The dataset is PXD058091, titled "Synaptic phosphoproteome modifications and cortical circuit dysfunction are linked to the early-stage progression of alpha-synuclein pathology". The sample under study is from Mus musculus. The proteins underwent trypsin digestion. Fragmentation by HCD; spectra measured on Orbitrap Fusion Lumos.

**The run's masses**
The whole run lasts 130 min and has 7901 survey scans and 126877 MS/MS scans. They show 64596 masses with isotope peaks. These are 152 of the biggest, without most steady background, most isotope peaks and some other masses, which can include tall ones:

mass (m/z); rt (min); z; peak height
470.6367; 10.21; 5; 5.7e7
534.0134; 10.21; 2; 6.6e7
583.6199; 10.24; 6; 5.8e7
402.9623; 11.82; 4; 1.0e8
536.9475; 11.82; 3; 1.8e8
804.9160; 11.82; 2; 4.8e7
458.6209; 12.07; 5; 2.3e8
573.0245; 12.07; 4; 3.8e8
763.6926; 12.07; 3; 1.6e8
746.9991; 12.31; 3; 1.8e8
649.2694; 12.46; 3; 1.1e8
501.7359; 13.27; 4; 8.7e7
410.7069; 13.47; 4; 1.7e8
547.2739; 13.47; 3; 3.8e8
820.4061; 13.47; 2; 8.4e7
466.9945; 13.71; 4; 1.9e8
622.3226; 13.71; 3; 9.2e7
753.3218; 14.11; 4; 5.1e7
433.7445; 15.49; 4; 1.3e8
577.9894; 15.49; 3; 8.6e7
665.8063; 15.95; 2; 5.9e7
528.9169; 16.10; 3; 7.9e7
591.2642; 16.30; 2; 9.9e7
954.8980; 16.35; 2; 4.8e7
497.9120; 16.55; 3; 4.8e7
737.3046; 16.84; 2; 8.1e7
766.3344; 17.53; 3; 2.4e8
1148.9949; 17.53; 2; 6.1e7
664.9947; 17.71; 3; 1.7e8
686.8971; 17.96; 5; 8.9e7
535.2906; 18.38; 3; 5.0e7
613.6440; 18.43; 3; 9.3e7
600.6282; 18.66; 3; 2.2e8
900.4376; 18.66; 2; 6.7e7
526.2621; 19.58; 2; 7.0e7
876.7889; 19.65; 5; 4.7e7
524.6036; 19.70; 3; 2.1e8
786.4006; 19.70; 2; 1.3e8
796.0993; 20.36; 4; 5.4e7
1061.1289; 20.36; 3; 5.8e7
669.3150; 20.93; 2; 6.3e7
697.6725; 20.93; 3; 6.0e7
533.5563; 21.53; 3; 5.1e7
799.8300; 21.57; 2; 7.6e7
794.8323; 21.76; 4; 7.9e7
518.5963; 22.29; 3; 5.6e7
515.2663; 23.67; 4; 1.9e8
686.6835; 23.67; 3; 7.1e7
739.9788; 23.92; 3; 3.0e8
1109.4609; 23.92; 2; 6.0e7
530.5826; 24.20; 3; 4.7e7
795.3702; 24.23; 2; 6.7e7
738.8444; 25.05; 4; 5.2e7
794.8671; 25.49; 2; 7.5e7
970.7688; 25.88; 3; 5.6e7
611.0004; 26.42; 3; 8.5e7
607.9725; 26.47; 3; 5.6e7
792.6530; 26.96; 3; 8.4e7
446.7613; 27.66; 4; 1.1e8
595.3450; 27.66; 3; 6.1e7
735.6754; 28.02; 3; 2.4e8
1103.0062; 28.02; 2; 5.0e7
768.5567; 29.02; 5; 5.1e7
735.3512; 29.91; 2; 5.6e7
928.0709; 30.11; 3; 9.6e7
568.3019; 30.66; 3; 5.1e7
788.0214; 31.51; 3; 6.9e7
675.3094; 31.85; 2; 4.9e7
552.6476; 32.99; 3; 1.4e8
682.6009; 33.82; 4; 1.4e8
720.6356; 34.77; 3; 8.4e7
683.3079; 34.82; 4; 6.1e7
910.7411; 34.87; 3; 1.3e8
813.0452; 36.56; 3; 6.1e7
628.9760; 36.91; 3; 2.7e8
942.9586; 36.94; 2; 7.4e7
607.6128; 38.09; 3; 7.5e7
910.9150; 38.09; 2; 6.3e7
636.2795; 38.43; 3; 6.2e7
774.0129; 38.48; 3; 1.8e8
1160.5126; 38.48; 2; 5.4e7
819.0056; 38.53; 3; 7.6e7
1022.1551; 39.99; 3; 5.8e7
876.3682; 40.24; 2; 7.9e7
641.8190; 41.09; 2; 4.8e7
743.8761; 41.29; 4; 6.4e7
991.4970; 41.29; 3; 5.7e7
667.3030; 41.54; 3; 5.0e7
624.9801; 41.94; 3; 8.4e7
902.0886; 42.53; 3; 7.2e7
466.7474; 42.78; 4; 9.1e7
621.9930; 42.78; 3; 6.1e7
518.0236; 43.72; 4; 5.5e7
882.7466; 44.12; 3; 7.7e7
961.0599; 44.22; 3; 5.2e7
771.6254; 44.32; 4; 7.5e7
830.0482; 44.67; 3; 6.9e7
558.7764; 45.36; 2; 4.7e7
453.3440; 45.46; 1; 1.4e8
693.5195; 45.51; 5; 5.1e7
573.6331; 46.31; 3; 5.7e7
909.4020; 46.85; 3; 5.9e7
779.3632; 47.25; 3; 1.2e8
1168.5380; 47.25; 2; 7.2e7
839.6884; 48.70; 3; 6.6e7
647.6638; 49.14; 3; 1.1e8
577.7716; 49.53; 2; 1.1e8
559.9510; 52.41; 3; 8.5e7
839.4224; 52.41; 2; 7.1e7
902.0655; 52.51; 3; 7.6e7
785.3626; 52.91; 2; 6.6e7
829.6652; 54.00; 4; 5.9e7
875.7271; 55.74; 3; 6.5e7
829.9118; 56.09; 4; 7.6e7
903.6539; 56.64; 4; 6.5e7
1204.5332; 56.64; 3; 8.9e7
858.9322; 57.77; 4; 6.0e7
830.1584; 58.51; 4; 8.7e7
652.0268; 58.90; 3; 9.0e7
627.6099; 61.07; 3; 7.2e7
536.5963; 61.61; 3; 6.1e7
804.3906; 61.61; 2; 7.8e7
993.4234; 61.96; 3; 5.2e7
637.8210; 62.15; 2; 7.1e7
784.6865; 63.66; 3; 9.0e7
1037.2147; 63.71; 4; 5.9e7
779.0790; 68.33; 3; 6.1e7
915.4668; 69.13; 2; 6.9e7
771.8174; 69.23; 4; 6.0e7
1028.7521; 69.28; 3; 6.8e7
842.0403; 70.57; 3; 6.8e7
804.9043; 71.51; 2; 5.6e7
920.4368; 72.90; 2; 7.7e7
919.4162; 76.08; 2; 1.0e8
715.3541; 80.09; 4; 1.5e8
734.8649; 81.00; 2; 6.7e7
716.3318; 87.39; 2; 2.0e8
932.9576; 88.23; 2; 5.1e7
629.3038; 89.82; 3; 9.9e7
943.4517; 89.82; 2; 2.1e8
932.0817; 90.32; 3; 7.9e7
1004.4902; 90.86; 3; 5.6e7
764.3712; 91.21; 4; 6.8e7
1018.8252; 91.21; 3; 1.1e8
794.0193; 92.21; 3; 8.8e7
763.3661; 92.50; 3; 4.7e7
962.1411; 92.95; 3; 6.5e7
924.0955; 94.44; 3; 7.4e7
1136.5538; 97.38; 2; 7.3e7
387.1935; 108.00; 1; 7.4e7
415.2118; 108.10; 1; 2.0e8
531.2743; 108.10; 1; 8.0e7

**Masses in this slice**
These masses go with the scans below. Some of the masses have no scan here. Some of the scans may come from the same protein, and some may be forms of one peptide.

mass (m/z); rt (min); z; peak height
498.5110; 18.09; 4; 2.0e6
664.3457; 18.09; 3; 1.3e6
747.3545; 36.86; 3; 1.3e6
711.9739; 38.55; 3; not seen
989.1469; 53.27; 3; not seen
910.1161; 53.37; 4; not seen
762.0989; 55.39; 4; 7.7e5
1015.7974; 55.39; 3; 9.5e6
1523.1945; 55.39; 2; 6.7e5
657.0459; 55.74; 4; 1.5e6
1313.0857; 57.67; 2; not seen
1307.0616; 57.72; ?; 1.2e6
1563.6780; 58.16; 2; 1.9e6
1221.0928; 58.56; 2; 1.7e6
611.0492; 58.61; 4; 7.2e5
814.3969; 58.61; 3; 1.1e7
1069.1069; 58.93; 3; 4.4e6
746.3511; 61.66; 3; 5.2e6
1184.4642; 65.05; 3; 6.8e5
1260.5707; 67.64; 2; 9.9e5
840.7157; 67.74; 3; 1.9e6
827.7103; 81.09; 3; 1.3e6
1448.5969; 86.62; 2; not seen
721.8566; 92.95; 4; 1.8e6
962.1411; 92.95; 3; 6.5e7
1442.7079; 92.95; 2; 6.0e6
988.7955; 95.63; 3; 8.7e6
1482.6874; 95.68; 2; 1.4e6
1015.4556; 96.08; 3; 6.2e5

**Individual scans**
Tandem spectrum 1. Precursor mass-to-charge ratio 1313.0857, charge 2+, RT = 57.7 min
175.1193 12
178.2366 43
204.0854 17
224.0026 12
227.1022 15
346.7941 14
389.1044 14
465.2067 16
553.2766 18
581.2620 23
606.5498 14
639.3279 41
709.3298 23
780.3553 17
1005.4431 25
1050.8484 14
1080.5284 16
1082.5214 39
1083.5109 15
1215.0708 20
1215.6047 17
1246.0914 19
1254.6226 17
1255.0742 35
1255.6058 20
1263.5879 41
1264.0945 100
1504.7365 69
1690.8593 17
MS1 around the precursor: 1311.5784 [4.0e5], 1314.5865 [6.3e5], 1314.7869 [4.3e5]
Peptide: ETAAAHQASSS(ph)PPIDAATAEPYGFR
Reliability: 55%
Other candidates: ETAAAHQAS(ph)SSPPIDAATAEPYGFR 20%; ETAAAHQASS(ph)SPPIDAATAEPYGFR 15%
Protein: Microtubule-associated protein 1B (Map1b, P14873)
Assigned peaks (best match): y1 = 175.1193, internal EP = 227.1022, b6 = 581.2620, y5 = 639.3279, b7 = 709.3298, b8 = 780.3553, y10 = 1082.5214, p-H3PO4²⁺ = 1264.0945, y14 = 1504.7365

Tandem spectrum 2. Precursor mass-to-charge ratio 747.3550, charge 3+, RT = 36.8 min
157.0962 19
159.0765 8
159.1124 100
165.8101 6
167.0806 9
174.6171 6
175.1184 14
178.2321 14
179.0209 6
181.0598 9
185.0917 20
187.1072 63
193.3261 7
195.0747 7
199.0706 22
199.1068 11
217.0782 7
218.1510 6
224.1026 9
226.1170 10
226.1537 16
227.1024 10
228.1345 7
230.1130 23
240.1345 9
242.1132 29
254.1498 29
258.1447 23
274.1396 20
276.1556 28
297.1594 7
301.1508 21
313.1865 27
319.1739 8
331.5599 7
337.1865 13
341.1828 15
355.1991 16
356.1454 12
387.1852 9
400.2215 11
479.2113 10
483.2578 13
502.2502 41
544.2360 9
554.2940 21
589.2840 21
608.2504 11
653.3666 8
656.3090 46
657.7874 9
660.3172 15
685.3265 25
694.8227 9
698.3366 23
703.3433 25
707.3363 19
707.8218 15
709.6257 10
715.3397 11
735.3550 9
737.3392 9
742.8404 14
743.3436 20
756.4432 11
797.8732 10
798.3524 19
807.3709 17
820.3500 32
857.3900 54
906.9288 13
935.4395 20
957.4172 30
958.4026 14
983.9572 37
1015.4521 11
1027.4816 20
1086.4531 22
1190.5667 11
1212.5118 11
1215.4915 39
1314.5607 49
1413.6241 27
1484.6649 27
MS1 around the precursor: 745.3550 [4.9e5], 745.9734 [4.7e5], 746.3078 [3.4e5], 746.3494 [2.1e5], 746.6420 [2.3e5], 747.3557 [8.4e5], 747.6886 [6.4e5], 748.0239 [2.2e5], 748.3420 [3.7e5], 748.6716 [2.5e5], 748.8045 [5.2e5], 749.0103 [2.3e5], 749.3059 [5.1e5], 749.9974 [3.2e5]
Peptide: SVSPGVTQAVVEEHC(cam)ASPEEK
Reliability: 99%
Protein: Microtubule-associated protein 1B (Map1b, P14873)
Assigned peaks: internal GV = 157.0962, internal AS = 159.0765, a2 = 159.1124, internal SP-H2O = 167.0806, internal SP = 185.0917, b2 = 187.1072, internal PE-CO = 199.1068, internal SPG-H2O = 224.1026, internal PE = 227.1024, internal TQ = 230.1130, internal SPG = 242.1132, internal PGV = 254.1498, y2-H2O = 258.1447, b3 = 274.1396, y2 = 276.1556, internal TQA = 301.1508, internal VSPG = 341.1828, internal PGVT = 355.1991, internal PEE = 356.1454, y3-H2O = 387.1852, internal VTQA = 400.2215, y8²⁺ = 479.2113, internal PGVTQ = 483.2578, y4 = 502.2502, internal PGVTQA = 554.2940, y5 = 589.2840, y10²⁺ = 608.2504, y18³⁺ = 656.3090, y11²⁺ = 657.7874, y6 = 660.3172, y13²⁺ = 742.8404, y13²⁺ isotope = 743.3436, y14-H2O²⁺ = 797.8732, y14-NH3²⁺ = 798.3524, y7 = 820.3500, y15²⁺ = 857.3900, y16²⁺ = 906.9288, y17²⁺ = 935.4395, y8 = 957.4172, y18²⁺ = 983.9572, y19²⁺ = 1027.4816, y9 = 1086.4531, y10 = 1215.4915, y11 = 1314.5607, y12 = 1413.6241, y13 = 1484.6649

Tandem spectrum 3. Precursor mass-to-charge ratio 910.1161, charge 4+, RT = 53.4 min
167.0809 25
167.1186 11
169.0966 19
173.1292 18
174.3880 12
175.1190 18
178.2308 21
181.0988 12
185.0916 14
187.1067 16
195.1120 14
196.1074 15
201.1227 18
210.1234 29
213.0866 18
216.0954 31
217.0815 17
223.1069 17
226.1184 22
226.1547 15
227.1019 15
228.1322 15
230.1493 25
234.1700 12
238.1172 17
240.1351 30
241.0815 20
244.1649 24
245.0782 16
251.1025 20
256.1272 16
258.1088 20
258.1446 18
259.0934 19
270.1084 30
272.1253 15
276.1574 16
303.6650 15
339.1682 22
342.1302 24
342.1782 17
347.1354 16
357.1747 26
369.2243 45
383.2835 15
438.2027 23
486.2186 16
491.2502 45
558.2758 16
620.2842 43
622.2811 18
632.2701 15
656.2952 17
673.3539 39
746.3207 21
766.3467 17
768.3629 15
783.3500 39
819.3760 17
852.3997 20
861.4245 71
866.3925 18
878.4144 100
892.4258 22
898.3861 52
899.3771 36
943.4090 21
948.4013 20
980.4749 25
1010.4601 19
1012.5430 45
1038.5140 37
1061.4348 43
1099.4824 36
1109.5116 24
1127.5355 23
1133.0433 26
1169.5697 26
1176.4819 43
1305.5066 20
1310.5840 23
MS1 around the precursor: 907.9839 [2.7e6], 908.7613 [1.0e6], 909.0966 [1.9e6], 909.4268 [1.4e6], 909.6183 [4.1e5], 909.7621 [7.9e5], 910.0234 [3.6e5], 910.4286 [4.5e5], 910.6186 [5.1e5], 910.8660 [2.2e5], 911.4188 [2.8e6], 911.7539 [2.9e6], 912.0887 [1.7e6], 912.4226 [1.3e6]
Peptide: TPGDFNYAYQKPENAAGS(ph)PDEEDYDYESQEK
Reliability: 55%
Other candidates: T(ph)PGDFNYAYQKPENAAGSPDEEDYDYESQEK 25%; TPGDFNYAY(ph)QKPENAAGSPDEEDYDYESQEK 5%
Protein: Microtubule-associated protein 1B (Map1b, P14873)
Assigned peaks (best match): b2-H2O = 181.0988, a3 = 228.1322, b3-H2O = 238.1172, b3 = 256.1272, y2-H2O = 258.1446, internal PGD = 270.1084, y2 = 276.1574, internal PDE = 342.1302, y4 = 491.2502, y5 = 620.2842, b6 = 632.2701, y6 = 783.3500, y7 = 898.3861, y8 = 1061.4348, y9 = 1176.4819, y10 = 1305.5066

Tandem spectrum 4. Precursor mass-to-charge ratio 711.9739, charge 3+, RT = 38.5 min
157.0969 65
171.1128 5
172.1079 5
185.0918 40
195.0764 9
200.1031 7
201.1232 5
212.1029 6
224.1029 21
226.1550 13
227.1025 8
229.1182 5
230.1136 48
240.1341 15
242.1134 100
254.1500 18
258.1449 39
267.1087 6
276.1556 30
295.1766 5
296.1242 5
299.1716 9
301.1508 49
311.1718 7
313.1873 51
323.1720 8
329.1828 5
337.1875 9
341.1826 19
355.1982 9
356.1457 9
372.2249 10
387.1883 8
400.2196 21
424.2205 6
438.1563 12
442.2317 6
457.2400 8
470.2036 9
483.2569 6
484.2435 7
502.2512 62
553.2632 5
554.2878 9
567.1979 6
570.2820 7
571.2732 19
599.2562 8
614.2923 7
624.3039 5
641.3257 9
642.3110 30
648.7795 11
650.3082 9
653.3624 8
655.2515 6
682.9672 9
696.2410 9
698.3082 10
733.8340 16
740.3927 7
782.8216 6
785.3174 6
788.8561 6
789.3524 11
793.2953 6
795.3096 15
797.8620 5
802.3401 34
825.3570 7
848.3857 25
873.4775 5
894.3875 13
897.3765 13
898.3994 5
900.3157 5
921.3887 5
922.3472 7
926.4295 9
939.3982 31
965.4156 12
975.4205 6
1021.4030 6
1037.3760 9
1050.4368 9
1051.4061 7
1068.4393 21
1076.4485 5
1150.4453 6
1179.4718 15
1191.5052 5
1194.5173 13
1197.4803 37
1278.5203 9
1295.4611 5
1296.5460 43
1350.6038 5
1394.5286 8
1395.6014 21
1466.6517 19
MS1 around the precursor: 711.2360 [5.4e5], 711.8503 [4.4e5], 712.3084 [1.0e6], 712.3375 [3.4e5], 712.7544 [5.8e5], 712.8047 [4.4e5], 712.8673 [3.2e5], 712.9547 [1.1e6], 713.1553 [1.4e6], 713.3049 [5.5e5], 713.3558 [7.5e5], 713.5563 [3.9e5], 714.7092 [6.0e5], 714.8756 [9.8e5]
Peptide: SPGVTQAVVEEHC(cam)AS(ph)PEEK
Reliability: 99%
Protein: Microtubule-associated protein 1B (Map1b, P14873)
Assigned peaks: a2 = 157.0969, internal AV = 171.1128, internal QA-CO = 172.1079, b2 = 185.0918, internal QA = 200.1031, internal VT = 201.1232, internal TQ-H2O = 212.1029, b3-H2O = 224.1029, internal PE = 227.1025, internal VE = 229.1182, internal TQ = 230.1136, b3 = 242.1134, internal PGV = 254.1500, y2-H2O = 258.1449, internal EH = 267.1087, y2 = 276.1556, internal QAV = 299.1716, internal TQA = 301.1508, internal VTQ-H2O = 311.1718, a4 = 313.1873, b4-H2O = 323.1720, internal VTQ = 329.1828, b4 = 341.1826, internal PGVT = 355.1982, internal PEE = 356.1457, y3-H2O = 387.1883, internal VTQA = 400.2196, b5-H2O = 424.2205, b5 = 442.2317, y8-H3PO4²⁺ = 470.2036, internal PGVTQ = 483.2569, y4-H2O = 484.2435, y4 = 502.2512, b6-NH3 = 553.2632, y5-H3PO4 = 571.2732, b7-NH3 = 624.3039, b7 = 641.3257, y6-H3PO4 = 642.3110, y11-H3PO4²⁺ = 648.7795, y18³⁺ = 682.9672, y12-H3PO4²⁺ = 698.3082, y13-H3PO4²⁺ = 733.8340, b8 = 740.3927, y13²⁺ = 782.8216, y14-H3PO4²⁺ = 797.8620, y7-H3PO4 = 802.3401, y15-H3PO4²⁺ = 848.3857, y15²⁺ = 897.3765, y7 = 900.3157, y17-H3PO4²⁺ = 926.4295, y8-H3PO4 = 939.3982, y17²⁺ = 975.4205, y8 = 1037.3760, y9-H3PO4 = 1068.4393, y10-H3PO4 = 1197.4803, y10 = 1295.4611, y11-H3PO4 = 1296.5460, y11 = 1394.5286, y13-H3PO4 = 1466.6517

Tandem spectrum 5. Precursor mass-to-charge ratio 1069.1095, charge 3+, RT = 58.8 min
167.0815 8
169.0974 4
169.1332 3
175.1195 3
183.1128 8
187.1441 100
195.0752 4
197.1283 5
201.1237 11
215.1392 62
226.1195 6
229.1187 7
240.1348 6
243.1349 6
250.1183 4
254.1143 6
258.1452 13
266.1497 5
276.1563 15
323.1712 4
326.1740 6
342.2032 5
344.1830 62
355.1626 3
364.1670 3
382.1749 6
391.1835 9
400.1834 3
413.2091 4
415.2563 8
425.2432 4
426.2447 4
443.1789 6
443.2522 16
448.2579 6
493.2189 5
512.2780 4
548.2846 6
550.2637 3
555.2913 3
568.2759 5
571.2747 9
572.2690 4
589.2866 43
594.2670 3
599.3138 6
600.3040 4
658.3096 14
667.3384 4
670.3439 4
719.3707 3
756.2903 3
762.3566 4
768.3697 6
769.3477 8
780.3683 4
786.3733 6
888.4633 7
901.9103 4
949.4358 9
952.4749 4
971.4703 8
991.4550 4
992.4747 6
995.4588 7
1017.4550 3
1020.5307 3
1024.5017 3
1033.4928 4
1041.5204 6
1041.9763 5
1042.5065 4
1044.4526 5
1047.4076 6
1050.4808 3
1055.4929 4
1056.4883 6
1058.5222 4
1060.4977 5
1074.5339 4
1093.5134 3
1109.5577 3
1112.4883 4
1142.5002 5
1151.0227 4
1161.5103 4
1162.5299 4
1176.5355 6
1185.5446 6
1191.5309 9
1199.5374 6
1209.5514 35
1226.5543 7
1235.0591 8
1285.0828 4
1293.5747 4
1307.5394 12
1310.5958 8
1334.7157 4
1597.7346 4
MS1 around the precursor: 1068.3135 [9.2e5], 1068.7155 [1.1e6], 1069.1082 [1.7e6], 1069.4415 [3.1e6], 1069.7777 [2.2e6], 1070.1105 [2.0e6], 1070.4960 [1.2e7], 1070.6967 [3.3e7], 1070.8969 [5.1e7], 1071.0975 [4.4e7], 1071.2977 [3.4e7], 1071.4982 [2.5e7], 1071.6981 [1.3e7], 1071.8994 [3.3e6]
Peptide: TLEVVS(ph)PSQSVTGS(ph)AGHTPYYQS(ph)PTDEK
Reliability: 25%
Other candidates: TLEVVS(ph)PSQS(ph)VTGSAGHTPYYQS(ph)PTDEK 25%; TLEVVS(ph)PS(ph)QSVTGSAGHTPYYQS(ph)PTDEK 20%; TLEVVS(ph)PSQSVT(ph)GSAGHTPYYQS(ph)PTDEK 20%
Protein: Microtubule-associated protein 1B (Map1b, P14873)
Assigned peaks (best match): internal VT-H2O = 183.1128, a2 = 187.1441, b2-H2O = 197.1283, internal VT = 201.1237, b2 = 215.1392, internal EV = 229.1187, internal LE = 243.1349, y2-H2O = 258.1452, y2 = 276.1563, b3-H2O = 326.1740, internal LEV = 342.2032, b3 = 344.1830, y3 = 391.1835, internal PSQS = 400.1834, a4 = 415.2563, b4-H2O = 425.2432, internal PTDE = 443.1789, b4 = 443.2522, y5-H2O = 571.2747, y5 = 589.2866, internal PSQSVT = 600.3040, y6-H3PO4 = 658.3096, y6 = 756.2903, y7-H3PO4 = 786.3733, y8-H3PO4 = 949.4358, y8 = 1047.4076, y9-H3PO4 = 1112.4883, b22-H3PO4²⁺ = 1176.5355, y10-H3PO4 = 1209.5514, y10 = 1307.5394, y11-H3PO4 = 1310.5958

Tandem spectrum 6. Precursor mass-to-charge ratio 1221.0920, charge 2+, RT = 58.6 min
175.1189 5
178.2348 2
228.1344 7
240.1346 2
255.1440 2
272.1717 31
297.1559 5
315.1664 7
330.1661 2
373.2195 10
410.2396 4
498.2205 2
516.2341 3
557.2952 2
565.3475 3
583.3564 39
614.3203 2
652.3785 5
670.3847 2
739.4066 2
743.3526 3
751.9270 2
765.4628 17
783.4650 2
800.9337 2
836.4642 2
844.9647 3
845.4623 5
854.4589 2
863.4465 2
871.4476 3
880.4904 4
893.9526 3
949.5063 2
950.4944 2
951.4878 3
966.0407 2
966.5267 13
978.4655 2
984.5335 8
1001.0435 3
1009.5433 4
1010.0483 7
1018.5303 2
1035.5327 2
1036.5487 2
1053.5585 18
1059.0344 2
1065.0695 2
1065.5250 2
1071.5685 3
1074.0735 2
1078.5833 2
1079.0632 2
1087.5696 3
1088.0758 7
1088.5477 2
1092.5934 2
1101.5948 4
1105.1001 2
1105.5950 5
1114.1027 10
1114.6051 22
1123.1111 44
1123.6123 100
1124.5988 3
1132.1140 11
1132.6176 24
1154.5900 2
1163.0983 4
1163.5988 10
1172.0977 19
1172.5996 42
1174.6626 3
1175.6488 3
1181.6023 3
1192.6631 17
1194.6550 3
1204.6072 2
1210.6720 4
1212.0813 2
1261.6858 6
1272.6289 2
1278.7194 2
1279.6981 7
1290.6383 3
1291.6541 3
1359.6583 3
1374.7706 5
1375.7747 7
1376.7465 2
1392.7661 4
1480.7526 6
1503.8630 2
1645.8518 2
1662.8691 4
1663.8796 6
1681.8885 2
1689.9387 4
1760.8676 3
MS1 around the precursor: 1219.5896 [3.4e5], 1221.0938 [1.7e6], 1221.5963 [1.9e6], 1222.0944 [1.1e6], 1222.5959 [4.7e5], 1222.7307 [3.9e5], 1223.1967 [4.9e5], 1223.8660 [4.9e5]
Peptide: VQSLEGEKLS(ph)PKSDIS(ph)PLTPR
Reliability: 95%
Protein: Microtubule-associated protein 1B (Map1b, P14873)
Assigned peaks: y1 = 175.1189, b2 = 228.1344, y2-NH3 = 255.1440, y2 = 272.1717, b3-H2O = 297.1559, b3 = 315.1664, internal SLE = 330.1661, y3 = 373.2195, b4-H2O = 410.2396, b5 = 557.2952, y5-H2O = 565.3475, y5 = 583.3564, b6 = 614.3203, y6-H3PO4 = 652.3785, b7 = 743.3526, y7-H3PO4 = 765.4628, y14-H3PO4²⁺ = 800.9337, y7 = 863.4465, b8 = 871.4476, y8-H3PO4 = 880.4904, y16-H3PO4²⁺ = 893.9526, b9-H2O = 966.5267, y8 = 978.4655, b9 = 984.5335, b10-H3PO4 = 1053.5585, p-H3PO4²⁺ = 1172.0977, p-H3PO4²⁺ isotope = 1172.5996, y11-H3PO4 = 1192.6631, p-H2O²⁺ = 1212.0813, y11-H2O = 1272.6289, b12-H3PO4 = 1278.7194, y11 = 1290.6383, b12-NH3 = 1359.6583, b14-H3PO4 = 1480.7526

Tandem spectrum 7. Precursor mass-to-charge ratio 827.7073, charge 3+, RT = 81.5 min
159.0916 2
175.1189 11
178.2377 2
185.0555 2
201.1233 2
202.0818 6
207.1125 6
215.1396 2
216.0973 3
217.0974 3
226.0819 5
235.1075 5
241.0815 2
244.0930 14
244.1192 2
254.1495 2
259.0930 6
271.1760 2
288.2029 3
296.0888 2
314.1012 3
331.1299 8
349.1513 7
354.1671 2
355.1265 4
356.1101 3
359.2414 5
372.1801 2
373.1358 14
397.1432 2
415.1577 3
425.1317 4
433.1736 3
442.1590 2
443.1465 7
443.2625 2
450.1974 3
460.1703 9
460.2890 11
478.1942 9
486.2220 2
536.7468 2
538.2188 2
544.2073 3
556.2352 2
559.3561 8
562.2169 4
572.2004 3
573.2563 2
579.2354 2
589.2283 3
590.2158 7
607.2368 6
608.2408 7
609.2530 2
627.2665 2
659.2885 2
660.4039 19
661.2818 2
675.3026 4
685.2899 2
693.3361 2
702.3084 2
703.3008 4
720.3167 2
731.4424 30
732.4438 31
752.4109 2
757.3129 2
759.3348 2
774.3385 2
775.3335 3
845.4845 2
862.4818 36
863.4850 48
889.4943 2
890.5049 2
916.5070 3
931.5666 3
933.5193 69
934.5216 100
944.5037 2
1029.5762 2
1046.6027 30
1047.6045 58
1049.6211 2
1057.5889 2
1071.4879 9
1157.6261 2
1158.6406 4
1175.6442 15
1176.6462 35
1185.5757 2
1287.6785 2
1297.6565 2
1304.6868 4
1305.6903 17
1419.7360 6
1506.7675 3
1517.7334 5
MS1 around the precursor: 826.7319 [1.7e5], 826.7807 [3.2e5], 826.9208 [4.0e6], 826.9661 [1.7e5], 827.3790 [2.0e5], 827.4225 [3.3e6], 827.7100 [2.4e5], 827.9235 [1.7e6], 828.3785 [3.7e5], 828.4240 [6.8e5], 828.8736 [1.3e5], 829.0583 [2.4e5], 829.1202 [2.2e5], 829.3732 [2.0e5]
Peptide: not identified

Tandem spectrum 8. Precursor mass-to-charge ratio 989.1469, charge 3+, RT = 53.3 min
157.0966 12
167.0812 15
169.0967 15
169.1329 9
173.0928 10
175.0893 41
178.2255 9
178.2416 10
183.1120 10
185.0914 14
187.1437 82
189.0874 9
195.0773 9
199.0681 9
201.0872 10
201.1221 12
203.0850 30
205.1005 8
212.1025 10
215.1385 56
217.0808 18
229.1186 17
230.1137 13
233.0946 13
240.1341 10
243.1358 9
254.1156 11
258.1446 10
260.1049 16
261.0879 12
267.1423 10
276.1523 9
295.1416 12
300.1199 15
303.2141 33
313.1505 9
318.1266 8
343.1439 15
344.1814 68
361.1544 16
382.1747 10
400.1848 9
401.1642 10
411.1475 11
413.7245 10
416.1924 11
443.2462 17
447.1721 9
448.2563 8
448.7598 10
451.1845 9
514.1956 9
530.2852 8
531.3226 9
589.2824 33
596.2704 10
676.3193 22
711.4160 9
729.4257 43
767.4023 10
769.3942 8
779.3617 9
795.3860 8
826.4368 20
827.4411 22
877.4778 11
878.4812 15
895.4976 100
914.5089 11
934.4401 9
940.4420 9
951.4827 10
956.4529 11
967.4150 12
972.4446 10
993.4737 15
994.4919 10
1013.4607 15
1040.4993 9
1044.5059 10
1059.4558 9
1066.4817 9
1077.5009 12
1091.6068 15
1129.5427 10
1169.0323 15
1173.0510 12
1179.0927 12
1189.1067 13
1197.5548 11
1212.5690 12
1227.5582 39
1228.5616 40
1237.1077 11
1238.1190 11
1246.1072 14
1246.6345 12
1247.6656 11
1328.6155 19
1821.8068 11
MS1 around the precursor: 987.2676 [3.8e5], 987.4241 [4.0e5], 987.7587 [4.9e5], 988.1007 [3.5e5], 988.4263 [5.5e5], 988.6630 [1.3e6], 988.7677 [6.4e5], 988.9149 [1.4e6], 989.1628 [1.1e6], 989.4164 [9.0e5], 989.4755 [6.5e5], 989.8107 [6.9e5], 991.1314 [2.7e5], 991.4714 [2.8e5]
Peptide: TLEVVSPSQSVTGSAGHTPYYQSPTDEK
Reliability: 90%
Protein: Microtubule-associated protein 1B (Map1b, P14873)
Assigned peaks: a2 = 187.1437, b2 = 215.1385, y2-H2O = 258.1446, y2 = 276.1523, y5²⁺ = 295.1416, internal PSQ = 313.1505, b3 = 344.1814, internal SPSQ = 400.1848, internal SPTD = 401.1642, b4 = 443.2462, y5 = 589.2824, y6 = 676.3193, y22²⁺ = 1169.0323, y23²⁺ = 1212.5690, y10 = 1227.5582, y10 isotope = 1228.5616, y11 = 1328.6155, y17-NH3 = 1821.8068

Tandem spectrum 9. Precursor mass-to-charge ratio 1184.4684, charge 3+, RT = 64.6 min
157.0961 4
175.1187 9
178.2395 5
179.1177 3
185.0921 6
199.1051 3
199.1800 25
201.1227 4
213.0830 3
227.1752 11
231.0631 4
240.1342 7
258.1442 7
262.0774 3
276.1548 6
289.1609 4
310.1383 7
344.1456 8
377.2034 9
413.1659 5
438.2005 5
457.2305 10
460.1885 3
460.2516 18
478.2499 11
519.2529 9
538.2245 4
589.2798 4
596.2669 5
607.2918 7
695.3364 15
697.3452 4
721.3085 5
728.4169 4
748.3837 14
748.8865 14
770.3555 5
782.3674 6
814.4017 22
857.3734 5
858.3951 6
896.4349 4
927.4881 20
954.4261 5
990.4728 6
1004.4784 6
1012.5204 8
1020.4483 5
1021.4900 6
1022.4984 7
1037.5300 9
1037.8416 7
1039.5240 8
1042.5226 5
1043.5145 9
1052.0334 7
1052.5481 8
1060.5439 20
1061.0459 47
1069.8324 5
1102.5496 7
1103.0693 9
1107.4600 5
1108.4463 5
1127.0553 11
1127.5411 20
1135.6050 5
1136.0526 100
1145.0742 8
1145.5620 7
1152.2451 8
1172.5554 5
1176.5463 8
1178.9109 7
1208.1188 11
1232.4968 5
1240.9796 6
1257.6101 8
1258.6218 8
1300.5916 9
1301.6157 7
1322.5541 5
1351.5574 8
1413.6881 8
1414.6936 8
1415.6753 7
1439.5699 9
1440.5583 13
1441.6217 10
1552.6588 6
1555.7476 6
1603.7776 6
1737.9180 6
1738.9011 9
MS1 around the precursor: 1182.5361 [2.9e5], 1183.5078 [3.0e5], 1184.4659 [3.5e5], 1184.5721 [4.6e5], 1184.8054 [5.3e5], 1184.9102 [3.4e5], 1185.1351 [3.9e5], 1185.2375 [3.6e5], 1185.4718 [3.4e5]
Peptide: LLDDISN(deam)GYDDTEDGGHT(ph)LGDC(cam)SYSYETTEK
Reliability: 40%
Other candidates: LLDDIS(ph)NGYDDTEDGGHTLGDC(cam)SYSYETTEK picked at isotope +1 20%; LLDDISNGY(ph)DDTEDGGHTLGDC(cam)SYSYETTEK picked at isotope +1 10%; LLDDISNGYDDTEDGGHT(ph)LGDC(cam)SYSYETTEK picked at isotope +1 10%
Protein: Microtubule-associated protein 1B (Map1b, P14873)
Assigned peaks (best match): a2 = 199.1800, b2 = 227.1752, y2-H2O = 258.1442, y2 = 276.1548, y3 = 377.2034, b4 = 457.2305, y4 = 478.2499, y5-H2O = 589.2798, y5 = 607.2918, y6 = 770.3555, y8 = 1020.4483, y12 = 1439.5699, y13 = 1552.6588

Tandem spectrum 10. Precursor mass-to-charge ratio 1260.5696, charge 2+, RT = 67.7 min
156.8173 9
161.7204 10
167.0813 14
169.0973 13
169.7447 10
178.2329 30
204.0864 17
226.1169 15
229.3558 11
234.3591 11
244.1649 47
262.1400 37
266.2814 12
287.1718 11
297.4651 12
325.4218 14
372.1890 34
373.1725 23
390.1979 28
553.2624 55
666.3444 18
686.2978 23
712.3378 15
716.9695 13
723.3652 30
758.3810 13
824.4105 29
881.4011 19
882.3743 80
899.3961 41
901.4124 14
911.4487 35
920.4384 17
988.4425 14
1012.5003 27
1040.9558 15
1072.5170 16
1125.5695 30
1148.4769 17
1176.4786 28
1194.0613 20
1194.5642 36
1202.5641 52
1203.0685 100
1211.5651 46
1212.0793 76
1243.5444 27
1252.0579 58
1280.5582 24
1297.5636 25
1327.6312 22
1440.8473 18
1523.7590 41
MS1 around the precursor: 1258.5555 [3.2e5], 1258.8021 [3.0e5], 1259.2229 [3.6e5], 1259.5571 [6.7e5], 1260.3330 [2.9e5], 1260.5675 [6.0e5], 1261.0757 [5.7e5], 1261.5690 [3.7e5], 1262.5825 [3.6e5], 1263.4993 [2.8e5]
Peptide: QGFPDRES(ph)PVSDLTSTGLYQDK
Reliability: 99%
Protein: Microtubule-associated protein 1B (Map1b, P14873)
Assigned peaks: y2 = 262.1400, y3-H2O = 372.1890, y3-NH3 = 373.1725, y3 = 390.1979, y4 = 553.2624, y5 = 666.3444, y6 = 723.3652, y7 = 824.4105, b16²⁺ = 899.3961, y16-H2O²⁺ = 901.4124, y8 = 911.4487, y17²⁺ = 988.4425, y9 = 1012.5003, y10 = 1125.5695, b10-NH3 = 1176.4786, p-H3PO4²⁺ = 1211.5651, p-NH3²⁺ = 1252.0579, b12-H3PO4 = 1297.5636, y12 = 1327.6312, y14 = 1523.7590

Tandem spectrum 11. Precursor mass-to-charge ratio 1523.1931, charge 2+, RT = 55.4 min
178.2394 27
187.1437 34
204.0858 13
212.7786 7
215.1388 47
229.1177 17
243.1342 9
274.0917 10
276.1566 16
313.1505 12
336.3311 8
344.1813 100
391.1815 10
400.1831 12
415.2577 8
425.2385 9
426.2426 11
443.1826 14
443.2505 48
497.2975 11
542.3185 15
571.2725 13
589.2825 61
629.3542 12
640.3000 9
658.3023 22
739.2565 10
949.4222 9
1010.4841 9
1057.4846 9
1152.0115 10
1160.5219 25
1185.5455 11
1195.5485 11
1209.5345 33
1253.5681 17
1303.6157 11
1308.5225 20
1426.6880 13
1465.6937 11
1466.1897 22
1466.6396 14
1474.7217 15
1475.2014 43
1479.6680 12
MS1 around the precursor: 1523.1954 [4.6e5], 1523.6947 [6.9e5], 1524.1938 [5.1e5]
Relative to scan 8, the neutral mass is about 79.95 Da heavier. Recurring here: scan 8's b2, b3, b4, y2 and y5.
Peptide: TLEVVSPSQSVTGSAGHTPYYQS(ph)PTDEK
Reliability: 90%
Protein: Microtubule-associated protein 1B (Map1b, P14873)
Assigned peaks: a2 = 187.1437, b2 = 215.1388, internal EV = 229.1177, internal LE = 243.1342, y2 = 276.1566, internal PSQ = 313.1505, b3 = 344.1813, y3 = 391.1815, internal SPSQ = 400.1831, a4 = 415.2577, b4-H2O = 425.2385, b4 = 443.2505, b5 = 542.3185, y5-H2O = 571.2725, y5 = 589.2825, b6 = 629.3542, y6-H3PO4 = 658.3023, y6-NH3 = 739.2565, y8-H3PO4 = 949.4222, y10-H3PO4 = 1209.5345

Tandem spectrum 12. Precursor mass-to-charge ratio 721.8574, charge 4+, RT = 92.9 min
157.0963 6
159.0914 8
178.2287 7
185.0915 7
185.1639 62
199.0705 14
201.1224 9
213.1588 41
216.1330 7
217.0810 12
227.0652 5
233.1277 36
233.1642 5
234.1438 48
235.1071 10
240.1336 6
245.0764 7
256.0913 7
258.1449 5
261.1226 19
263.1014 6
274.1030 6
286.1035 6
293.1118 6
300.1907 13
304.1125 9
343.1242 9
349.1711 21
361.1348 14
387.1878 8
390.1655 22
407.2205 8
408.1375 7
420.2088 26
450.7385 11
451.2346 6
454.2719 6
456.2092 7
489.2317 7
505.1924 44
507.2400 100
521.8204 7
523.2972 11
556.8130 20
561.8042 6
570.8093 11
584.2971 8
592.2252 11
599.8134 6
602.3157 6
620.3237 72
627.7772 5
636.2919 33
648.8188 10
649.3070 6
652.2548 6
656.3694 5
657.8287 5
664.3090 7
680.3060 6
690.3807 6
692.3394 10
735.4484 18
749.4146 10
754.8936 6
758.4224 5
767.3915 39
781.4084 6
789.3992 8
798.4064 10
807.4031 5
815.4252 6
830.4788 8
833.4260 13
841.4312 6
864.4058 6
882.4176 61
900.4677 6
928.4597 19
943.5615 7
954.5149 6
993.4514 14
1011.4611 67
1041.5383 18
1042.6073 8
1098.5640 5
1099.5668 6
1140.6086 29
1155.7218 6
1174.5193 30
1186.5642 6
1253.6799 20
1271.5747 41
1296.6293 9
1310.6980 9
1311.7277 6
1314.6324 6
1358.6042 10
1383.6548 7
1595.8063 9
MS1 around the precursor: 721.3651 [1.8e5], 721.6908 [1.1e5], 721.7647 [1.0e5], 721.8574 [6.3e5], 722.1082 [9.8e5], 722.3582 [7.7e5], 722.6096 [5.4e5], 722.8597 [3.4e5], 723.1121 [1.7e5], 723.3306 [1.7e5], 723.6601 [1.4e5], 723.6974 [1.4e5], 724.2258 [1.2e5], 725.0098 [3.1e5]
Peptide: VLSPLRS(ph)PPLLGSESPYEDFLSADSK
Reliability: 95%
Protein: Microtubule-associated protein 1B (Map1b, P14873)
Assigned peaks: internal SP-CO = 157.0963, internal SP = 185.0915, a2 = 185.1639, internal SE-H2O = 199.0705, internal LS = 201.1224, b2 = 213.1588, y2-H2O = 216.1330, internal SE = 217.0810, internal ED-H2O = 227.0652, internal PY-CO = 233.1277, y2 = 234.1438, internal DF-CO = 235.1071, internal LGS-H2O = 240.1336, internal ED = 245.0764, internal GSE-H2O = 256.0913, internal LGS = 258.1449, internal PY = 261.1226, internal DF = 263.1014, internal GSE = 274.1030, internal SES-H2O = 286.1035, internal YE = 293.1118, b3 = 300.1907, internal SES = 304.1125, y3 = 349.1711, internal GSES = 361.1348, internal LGSE = 387.1878, internal PYE = 390.1655, internal YED = 408.1375, y4 = 420.2088, internal SPLR = 454.2719, y5-H2O = 489.2317, internal PYED = 505.1924, y5 = 507.2400, b10-H3PO4²⁺ = 521.8204, b10-H2O²⁺ = 561.8042, b10²⁺ = 570.8093, y6-H2O = 602.3157, y6 = 620.3237, y11-NH3²⁺ = 627.7772, y11²⁺ = 636.2919, internal PYEDF = 652.2548, b13-H2O²⁺ = 690.3807, b7-H3PO4 = 735.4484, b14-H2O²⁺ = 754.8936, b15-H3PO4²⁺ = 758.4224, y7 = 767.3915, b15-H2O²⁺ = 798.4064, b7 = 833.4260, y8-H2O = 864.4058, y8 = 882.4176, b17-H2O²⁺ = 928.4597, y9-H2O = 993.4514, y9 = 1011.4611, b10 = 1140.6086, b11-H3PO4 = 1155.7218, y10 = 1174.5193, y11 = 1271.5747, y12 = 1358.6042, b15-H2O = 1595.8063

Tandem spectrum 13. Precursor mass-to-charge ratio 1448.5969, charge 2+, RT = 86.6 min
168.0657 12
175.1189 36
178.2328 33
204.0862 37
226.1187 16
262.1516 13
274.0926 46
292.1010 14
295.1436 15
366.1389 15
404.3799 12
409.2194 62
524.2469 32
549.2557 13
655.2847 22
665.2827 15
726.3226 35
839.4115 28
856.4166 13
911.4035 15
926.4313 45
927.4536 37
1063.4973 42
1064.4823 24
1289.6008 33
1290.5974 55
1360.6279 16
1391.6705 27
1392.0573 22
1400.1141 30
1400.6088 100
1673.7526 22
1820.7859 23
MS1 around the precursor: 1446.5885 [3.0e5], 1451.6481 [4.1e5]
Peptide: SEQSSMSIEFGQES(ph)PEHSLAMDFSR
Reliability: 45%
Other candidates: S(ph)EQSSMSIEFGQESPEHSLAMDFSR 20%; SEQS(ph)SMSIEFGQESPEHSLAMDFSR 10%; SEQSS(ph)MSIEFGQESPEHSLAMDFSR 5%
Protein: Microtubule-associated protein 1B (Map1b, P14873)
Assigned peaks (best match): y1 = 175.1189, y2 = 262.1516, y3 = 409.2194, y4 = 524.2469, y5 = 655.2847, y6 = 726.3226, y7 = 839.4115, y8 = 926.4313, y9 = 1063.4973, y11 = 1289.6008

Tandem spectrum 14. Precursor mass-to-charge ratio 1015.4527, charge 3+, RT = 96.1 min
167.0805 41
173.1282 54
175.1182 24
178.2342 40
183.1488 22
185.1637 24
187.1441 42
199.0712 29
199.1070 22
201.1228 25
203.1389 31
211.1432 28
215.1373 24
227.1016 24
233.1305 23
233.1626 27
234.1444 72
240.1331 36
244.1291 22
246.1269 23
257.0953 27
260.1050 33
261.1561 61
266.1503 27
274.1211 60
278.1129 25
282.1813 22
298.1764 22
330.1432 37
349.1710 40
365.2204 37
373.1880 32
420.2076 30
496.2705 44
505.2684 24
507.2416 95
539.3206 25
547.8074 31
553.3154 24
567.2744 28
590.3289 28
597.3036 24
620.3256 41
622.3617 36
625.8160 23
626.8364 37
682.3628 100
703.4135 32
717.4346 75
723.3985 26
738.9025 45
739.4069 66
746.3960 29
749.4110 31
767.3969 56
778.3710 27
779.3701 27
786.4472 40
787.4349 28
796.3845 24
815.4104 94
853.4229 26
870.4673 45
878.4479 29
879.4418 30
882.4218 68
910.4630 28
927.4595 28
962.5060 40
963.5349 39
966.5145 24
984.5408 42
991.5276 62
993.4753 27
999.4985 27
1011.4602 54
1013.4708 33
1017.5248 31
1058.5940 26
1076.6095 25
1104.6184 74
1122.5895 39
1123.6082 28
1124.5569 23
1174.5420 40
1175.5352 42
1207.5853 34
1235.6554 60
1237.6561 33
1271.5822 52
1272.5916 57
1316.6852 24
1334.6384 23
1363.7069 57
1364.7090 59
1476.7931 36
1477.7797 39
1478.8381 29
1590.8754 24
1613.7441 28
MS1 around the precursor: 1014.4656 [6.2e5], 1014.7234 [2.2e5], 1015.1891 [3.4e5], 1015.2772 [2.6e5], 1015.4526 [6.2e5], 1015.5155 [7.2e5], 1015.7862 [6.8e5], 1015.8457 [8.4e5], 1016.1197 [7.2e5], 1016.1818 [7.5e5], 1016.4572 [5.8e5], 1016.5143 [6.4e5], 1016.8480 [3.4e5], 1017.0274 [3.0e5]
Compared with scan 12, the neutral mass is about 159.94 Da heavier. Recurring here: scan 12's y4, y5, y6, y7, y8, y9, y10 and y11.
Peptide: VLS(ph)PLRS(ph)PPLLGSES(ph)PYEDFLSADSK
Reliability: 70%
Other candidates: VLS(ph)PLRS(ph)PPLLGS(ph)ESPYEDFLSADSK 30%
Protein: Microtubule-associated protein 1B (Map1b, P14873)
Assigned peaks (best match): a2 = 185.1637, y2 = 234.1444, b3-H3PO4 = 282.1813, y3 = 349.1710, y4 = 420.2076, b9-H3PO4²⁺ = 505.2684, y5 = 507.2416, y6 = 620.3256, b6 = 746.3960, y7 = 767.3969, b7-H3PO4 = 815.4104, y8 = 882.4218, y9 = 1011.4602, b10-H3PO4 = 1122.5895, y10 = 1174.5420, y10 isotope = 1175.5352, y11 = 1271.5822, y11 isotope = 1272.5916

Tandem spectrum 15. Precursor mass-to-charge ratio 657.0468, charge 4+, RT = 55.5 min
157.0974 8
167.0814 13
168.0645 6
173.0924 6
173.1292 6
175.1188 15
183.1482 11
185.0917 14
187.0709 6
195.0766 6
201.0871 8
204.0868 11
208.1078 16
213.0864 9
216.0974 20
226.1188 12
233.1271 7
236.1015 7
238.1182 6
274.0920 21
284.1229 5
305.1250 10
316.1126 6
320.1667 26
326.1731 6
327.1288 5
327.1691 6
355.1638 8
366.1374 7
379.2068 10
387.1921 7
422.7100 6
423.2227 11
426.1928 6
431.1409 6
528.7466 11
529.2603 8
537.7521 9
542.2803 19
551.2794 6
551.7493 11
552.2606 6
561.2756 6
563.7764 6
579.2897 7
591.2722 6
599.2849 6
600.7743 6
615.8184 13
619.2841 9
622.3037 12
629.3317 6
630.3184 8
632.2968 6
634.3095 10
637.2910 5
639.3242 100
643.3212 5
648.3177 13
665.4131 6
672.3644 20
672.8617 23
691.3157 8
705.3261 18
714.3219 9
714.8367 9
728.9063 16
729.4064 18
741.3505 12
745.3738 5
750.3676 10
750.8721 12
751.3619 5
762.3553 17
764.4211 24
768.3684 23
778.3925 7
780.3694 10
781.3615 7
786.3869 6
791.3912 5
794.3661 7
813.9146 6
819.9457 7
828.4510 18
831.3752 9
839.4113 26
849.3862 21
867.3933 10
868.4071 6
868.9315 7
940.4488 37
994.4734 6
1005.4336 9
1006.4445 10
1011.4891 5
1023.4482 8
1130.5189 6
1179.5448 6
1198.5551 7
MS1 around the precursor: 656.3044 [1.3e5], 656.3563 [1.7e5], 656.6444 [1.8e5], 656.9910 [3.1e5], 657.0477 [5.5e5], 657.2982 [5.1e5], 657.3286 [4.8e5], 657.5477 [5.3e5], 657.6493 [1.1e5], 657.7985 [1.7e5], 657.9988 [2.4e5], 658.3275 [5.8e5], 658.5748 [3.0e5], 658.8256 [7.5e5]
Peptide: ETAAAHQASSS(ph)PPIDAATAEPYGFR
Reliability: 75%
Other candidates: ETAAAHQASS(ph)SPPIDAATAEPYGFR 20%
Protein: Microtubule-associated protein 1B (Map1b, P14873)
Assigned peaks (best match): y1 = 175.1188, b2-H2O = 213.0864, b3-H2O = 284.1229, y5²⁺ = 320.1667, internal PID = 326.1731, b7²⁺ = 355.1638, y3 = 379.2068, internal PPID = 423.2227, b5-H2O = 426.1928, y4 = 542.2803, y11²⁺ = 599.2849, y5-NH3 = 622.3037, y5 = 639.3242, b7-H2O = 691.3157, y6-H2O = 750.3676, b8-H2O = 762.3553, y6 = 768.3684, b8 = 780.3694, b17-H3PO4²⁺ = 794.3661, y7 = 839.4113, b9-H2O = 849.3862, b9 = 867.3933, y8 = 940.4488, y9-NH3 = 994.4734, y9 = 1011.4891, b11-H3PO4 = 1023.4482, y11-H2O = 1179.5448

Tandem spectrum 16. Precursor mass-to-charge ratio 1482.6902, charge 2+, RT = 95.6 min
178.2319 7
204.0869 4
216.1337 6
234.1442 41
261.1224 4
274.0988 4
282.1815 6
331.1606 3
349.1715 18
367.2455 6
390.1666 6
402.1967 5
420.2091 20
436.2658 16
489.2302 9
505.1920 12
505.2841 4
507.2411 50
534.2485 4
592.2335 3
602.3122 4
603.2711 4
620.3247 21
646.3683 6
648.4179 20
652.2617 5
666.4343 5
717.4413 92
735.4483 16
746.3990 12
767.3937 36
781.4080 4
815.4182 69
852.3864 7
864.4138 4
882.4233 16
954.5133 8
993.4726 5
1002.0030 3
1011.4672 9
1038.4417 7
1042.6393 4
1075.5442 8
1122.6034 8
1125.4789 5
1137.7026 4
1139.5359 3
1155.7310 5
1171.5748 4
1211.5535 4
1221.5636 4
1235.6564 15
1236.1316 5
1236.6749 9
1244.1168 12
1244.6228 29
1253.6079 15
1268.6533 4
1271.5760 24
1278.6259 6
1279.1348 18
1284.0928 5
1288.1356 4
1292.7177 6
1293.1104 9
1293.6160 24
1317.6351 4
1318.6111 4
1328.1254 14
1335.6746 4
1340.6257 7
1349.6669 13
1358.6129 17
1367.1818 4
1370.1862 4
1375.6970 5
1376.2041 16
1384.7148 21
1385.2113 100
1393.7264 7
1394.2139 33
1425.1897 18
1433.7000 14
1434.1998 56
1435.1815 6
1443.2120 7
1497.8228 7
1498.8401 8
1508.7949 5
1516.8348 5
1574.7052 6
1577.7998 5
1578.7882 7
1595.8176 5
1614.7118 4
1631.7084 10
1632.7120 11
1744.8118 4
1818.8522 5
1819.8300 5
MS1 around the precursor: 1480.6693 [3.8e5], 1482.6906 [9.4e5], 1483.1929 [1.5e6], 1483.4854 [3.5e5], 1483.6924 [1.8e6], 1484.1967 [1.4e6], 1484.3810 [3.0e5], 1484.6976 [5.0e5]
Relative to scan 12, this peptide measures about 79.97 Da heavier. Recurring here: that scan's y4, y5, y6, y7, y8, y9, y11 and y12.
Peptide: VLS(ph)PLRS(ph)PPLLGSESPYEDFLSADSK
Reliability: 90%
Other candidates: VLS(ph)PLRSPPLLGS(ph)ESPYEDFLSADSK 5%
Protein: Microtubule-associated protein 1B (Map1b, P14873)
Assigned peaks (best match): y2-H2O = 216.1337, y2 = 234.1442, b3-H3PO4 = 282.1815, y3-H2O = 331.1606, y3 = 349.1715, internal PLR = 367.2455, internal PYE = 390.1666, y4-H2O = 402.1967, y4 = 420.2091, y5-H2O = 489.2302, internal PYED = 505.1920, y5 = 507.2411, y6-H2O = 602.3122, y6 = 620.3247, b6-H3PO4 = 648.4179, internal PYEDF = 652.2617, b6 = 746.3990, y7 = 767.3937, b7-H3PO4 = 815.4182, y8-H2O = 864.4138, y8 = 882.4233, y9 = 1011.4672, b10-H3PO4 = 1122.6034, y23-H3PO4²⁺ = 1244.1168, y23-H3PO4²⁺ isotope = 1244.6228, y11 = 1271.5760, y23-H2O²⁺ = 1284.0928, b12-H3PO4 = 1292.7177, y23²⁺ = 1293.1104, y23²⁺ isotope = 1293.6160, y12 = 1358.6129, p-H3PO4²⁺ = 1433.7000, b14-H3PO4 = 1508.7949, y14 = 1574.7052, b15-H3PO4 = 1595.8176, y15 = 1631.7084, y15 isotope = 1632.7120, y16 = 1744.8118

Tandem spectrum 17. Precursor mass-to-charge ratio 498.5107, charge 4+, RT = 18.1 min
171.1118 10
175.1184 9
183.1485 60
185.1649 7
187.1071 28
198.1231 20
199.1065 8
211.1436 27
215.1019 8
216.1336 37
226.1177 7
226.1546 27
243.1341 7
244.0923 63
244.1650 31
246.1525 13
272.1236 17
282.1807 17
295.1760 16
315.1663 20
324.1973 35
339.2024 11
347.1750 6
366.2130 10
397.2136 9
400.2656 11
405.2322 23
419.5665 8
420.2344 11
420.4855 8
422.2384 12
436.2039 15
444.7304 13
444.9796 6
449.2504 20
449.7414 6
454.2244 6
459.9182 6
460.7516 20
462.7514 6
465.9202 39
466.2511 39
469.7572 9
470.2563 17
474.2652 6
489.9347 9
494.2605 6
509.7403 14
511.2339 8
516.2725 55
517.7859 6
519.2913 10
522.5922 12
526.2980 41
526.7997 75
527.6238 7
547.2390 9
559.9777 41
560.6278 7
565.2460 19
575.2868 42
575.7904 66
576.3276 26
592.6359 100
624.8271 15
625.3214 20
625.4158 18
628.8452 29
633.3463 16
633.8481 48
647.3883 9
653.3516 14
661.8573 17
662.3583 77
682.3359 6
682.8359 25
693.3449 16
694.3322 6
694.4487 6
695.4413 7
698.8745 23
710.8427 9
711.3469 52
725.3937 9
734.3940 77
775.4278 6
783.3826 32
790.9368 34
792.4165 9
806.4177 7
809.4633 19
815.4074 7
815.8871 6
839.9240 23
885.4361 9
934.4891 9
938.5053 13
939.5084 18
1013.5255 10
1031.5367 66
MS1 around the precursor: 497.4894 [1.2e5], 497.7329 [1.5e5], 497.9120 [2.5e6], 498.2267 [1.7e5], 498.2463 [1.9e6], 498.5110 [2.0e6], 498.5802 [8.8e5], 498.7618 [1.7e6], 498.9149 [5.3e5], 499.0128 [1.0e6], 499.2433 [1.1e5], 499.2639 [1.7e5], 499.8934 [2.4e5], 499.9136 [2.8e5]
Peptide: SKPLAAS(ph)PKPGALKESSDK
Reliability: 99%
Protein: Microtubule-associated protein 1B (Map1b, P14873)
Assigned peaks: b2-H2O = 198.1231, b2-NH3 = 199.1065, b2 = 216.1336, internal PGA = 226.1177, internal PLA = 282.1807, b3-H2O = 295.1760, internal PGAL = 339.2024, y6²⁺ = 347.1750, y12³⁺ = 419.5665, y4 = 436.2039, y17⁴⁺ = 444.7304, y17⁴⁺ isotope = 444.9796, y10²⁺ = 516.2725, y15³⁺ = 522.5922, y5-H2O = 547.2390, y5 = 565.2460, y17³⁺ = 592.6359, y12²⁺ = 628.8452, y6 = 693.3449, y14-H3PO4²⁺ = 698.8745, y15-H3PO4²⁺ = 734.3940, y15²⁺ = 783.3826, y16-H3PO4²⁺ = 790.9368, y7 = 806.4177, y16²⁺ = 839.9240, y9 = 934.4891, y10-H2O = 1013.5255, y10 = 1031.5367

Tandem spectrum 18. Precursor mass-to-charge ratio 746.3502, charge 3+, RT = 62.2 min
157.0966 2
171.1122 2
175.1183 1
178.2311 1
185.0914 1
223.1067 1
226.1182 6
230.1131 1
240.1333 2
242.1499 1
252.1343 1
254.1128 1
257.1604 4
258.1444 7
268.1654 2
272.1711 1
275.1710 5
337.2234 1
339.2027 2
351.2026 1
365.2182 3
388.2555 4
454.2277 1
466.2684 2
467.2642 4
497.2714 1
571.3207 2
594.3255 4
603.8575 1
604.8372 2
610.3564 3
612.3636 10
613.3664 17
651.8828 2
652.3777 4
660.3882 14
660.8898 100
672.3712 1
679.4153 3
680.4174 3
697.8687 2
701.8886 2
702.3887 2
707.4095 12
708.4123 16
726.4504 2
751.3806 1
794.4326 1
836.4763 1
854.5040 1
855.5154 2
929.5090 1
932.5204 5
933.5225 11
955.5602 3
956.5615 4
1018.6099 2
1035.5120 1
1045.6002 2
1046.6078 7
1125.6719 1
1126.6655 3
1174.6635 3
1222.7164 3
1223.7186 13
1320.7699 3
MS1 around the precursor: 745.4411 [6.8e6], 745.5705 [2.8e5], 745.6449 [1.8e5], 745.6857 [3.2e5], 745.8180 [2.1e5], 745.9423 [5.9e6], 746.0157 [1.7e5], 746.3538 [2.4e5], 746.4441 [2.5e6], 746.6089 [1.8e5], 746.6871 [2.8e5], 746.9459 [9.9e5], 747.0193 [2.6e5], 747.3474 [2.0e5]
Peptide: SPSLS(ph)PSPPS(ph)PIEKTPLGER picked at isotope +1
Reliability: 45%
Other candidates: SPS(ph)LSPSPPS(ph)PIEKTPLGER picked at isotope +1 20%; S(ph)PSLSPSPPS(ph)PIEKTPLGER picked at isotope +1 15%; SPSLSPS(ph)PPS(ph)PIEKTPLGER picked at isotope +1 10%
Protein: Microtubule-associated protein 1B (Map1b, P14873)
Assigned peaks (best match): a2 = 157.0966, y1 = 175.1183, b2 = 185.0914, b3-H2O = 254.1128, b5-H3PO4 = 454.2277, y5 = 571.3207, y11-H3PO4²⁺ = 604.8372, y6 = 672.3712, y13-H3PO4²⁺ = 701.8886, y13-H3PO4²⁺ isotope = 702.3887, y8 = 929.5090

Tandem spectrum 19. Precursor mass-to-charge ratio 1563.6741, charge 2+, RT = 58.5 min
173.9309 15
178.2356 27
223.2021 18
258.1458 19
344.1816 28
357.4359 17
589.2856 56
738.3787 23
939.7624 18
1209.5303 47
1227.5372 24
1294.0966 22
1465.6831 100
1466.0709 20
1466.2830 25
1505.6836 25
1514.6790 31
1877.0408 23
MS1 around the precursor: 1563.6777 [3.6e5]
Peptide: TLEVVS(ph)PSQSVTGSAGHTPYYQS(ph)PTDEK picked at isotope +1
Reliability: 15%
Other candidates: TLEVVSPSQSVTGSAGHT(ph)PYYQS(ph)PTDEK picked at isotope +1 10%; TLEVVSPSQS(ph)VTGSAGHTPYYQS(ph)PTDEK picked at isotope +1 5%; TLEVVSPS(ph)QSVTGSAGHTPYYQS(ph)PTDEK picked at isotope +1 5%
Protein: Microtubule-associated protein 1B (Map1b, P14873), if the peptide is right
Assigned peaks (best match): y2-H2O = 258.1458, b3 = 344.1816, y5 = 589.2856, y10-H3PO4 = 1209.5303, b15-H2O = 1505.6836

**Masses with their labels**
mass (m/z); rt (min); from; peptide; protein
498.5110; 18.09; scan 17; SKPLAAS(ph)PKPGALKESSDK; Map1b
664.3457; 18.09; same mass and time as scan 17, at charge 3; SKPLAAS(ph)PKPGALKESSDK; Map1b
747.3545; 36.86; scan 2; SVSPGVTQAVVEEHC(cam)ASPEEK; Map1b
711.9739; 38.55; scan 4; SPGVTQAVVEEHC(cam)AS(ph)PEEK; Map1b
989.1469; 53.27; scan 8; TLEVVSPSQSVTGSAGHTPYYQSPTDEK; Map1b
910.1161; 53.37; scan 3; TPGDFNYAYQKPENAAGS(ph)PDEEDYDYESQEK (site uncertain); Map1b
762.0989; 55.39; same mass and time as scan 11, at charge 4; TLEVVSPSQSVTGSAGHTPYYQS(ph)PTDEK; Map1b
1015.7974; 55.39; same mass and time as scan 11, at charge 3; TLEVVSPSQSVTGSAGHTPYYQS(ph)PTDEK; Map1b
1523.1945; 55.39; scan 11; TLEVVSPSQSVTGSAGHTPYYQS(ph)PTDEK; Map1b
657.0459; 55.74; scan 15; ETAAAHQASSS(ph)PPIDAATAEPYGFR (site uncertain); Map1b
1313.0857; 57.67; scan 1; ETAAAHQASSS(ph)PPIDAATAEPYGFR (site uncertain); Map1b
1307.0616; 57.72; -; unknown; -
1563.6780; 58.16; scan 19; TLEVVS(ph)PSQSVTGSAGHTPYYQS(ph)PTDEK picked at isotope +1 (only a guess); Map1b, if the peptide is right
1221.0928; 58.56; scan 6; VQSLEGEKLS(ph)PKSDIS(ph)PLTPR; Map1b
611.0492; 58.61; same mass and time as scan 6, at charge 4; VQSLEGEKLS(ph)PKSDIS(ph)PLTPR; Map1b
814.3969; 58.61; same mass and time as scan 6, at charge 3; VQSLEGEKLS(ph)PKSDIS(ph)PLTPR; Map1b
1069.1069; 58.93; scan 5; TLEVVS(ph)PSQSVTGS(ph)AGHTPYYQS(ph)PTDEK (site uncertain); Map1b
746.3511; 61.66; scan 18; SPSLS(ph)PSPPS(ph)PIEKTPLGER picked at isotope +1 (site uncertain); Map1b
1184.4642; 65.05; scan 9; LLDDISN(deam)GYDDTEDGGHT(ph)LGDC(cam)SYSYETTEK (modification uncertain); Map1b
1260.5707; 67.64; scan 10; QGFPDRES(ph)PVSDLTSTGLYQDK; Map1b
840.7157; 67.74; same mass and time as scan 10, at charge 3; QGFPDRES(ph)PVSDLTSTGLYQDK; Map1b
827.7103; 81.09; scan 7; unknown; -
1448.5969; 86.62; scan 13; SEQSSMSIEFGQES(ph)PEHSLAMDFSR (site uncertain); Map1b
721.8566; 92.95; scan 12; VLSPLRS(ph)PPLLGSESPYEDFLSADSK; Map1b
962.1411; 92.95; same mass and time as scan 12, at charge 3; VLSPLRS(ph)PPLLGSESPYEDFLSADSK; Map1b
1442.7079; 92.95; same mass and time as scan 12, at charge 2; VLSPLRS(ph)PPLLGSESPYEDFLSADSK; Map1b
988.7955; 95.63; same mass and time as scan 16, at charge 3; VLS(ph)PLRS(ph)PPLLGSESPYEDFLSADSK (site uncertain); Map1b
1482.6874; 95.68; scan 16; VLS(ph)PLRS(ph)PPLLGSESPYEDFLSADSK (site uncertain); Map1b
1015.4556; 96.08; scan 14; VLS(ph)PLRS(ph)PPLLGSES(ph)PYEDFLSADSK (site uncertain); Map1b

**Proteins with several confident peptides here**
- Scans 1, 2, 3, 4, 5, 6, 8, 9, 10, 11, 12, 13, 14, 15, 16, 17 and 18: 12 peptides of Microtubule-associated protein 1B (Map1b, P14873). These scans cover residues 1251-1270, 1291-1339, 1389-1414, 1431-1452, 1636-1660, 1766-1786, 1805-1829, 1860-1890, 1979-2009 and 2261-2279 of its 2464 residues. Scan 19 may belong here too.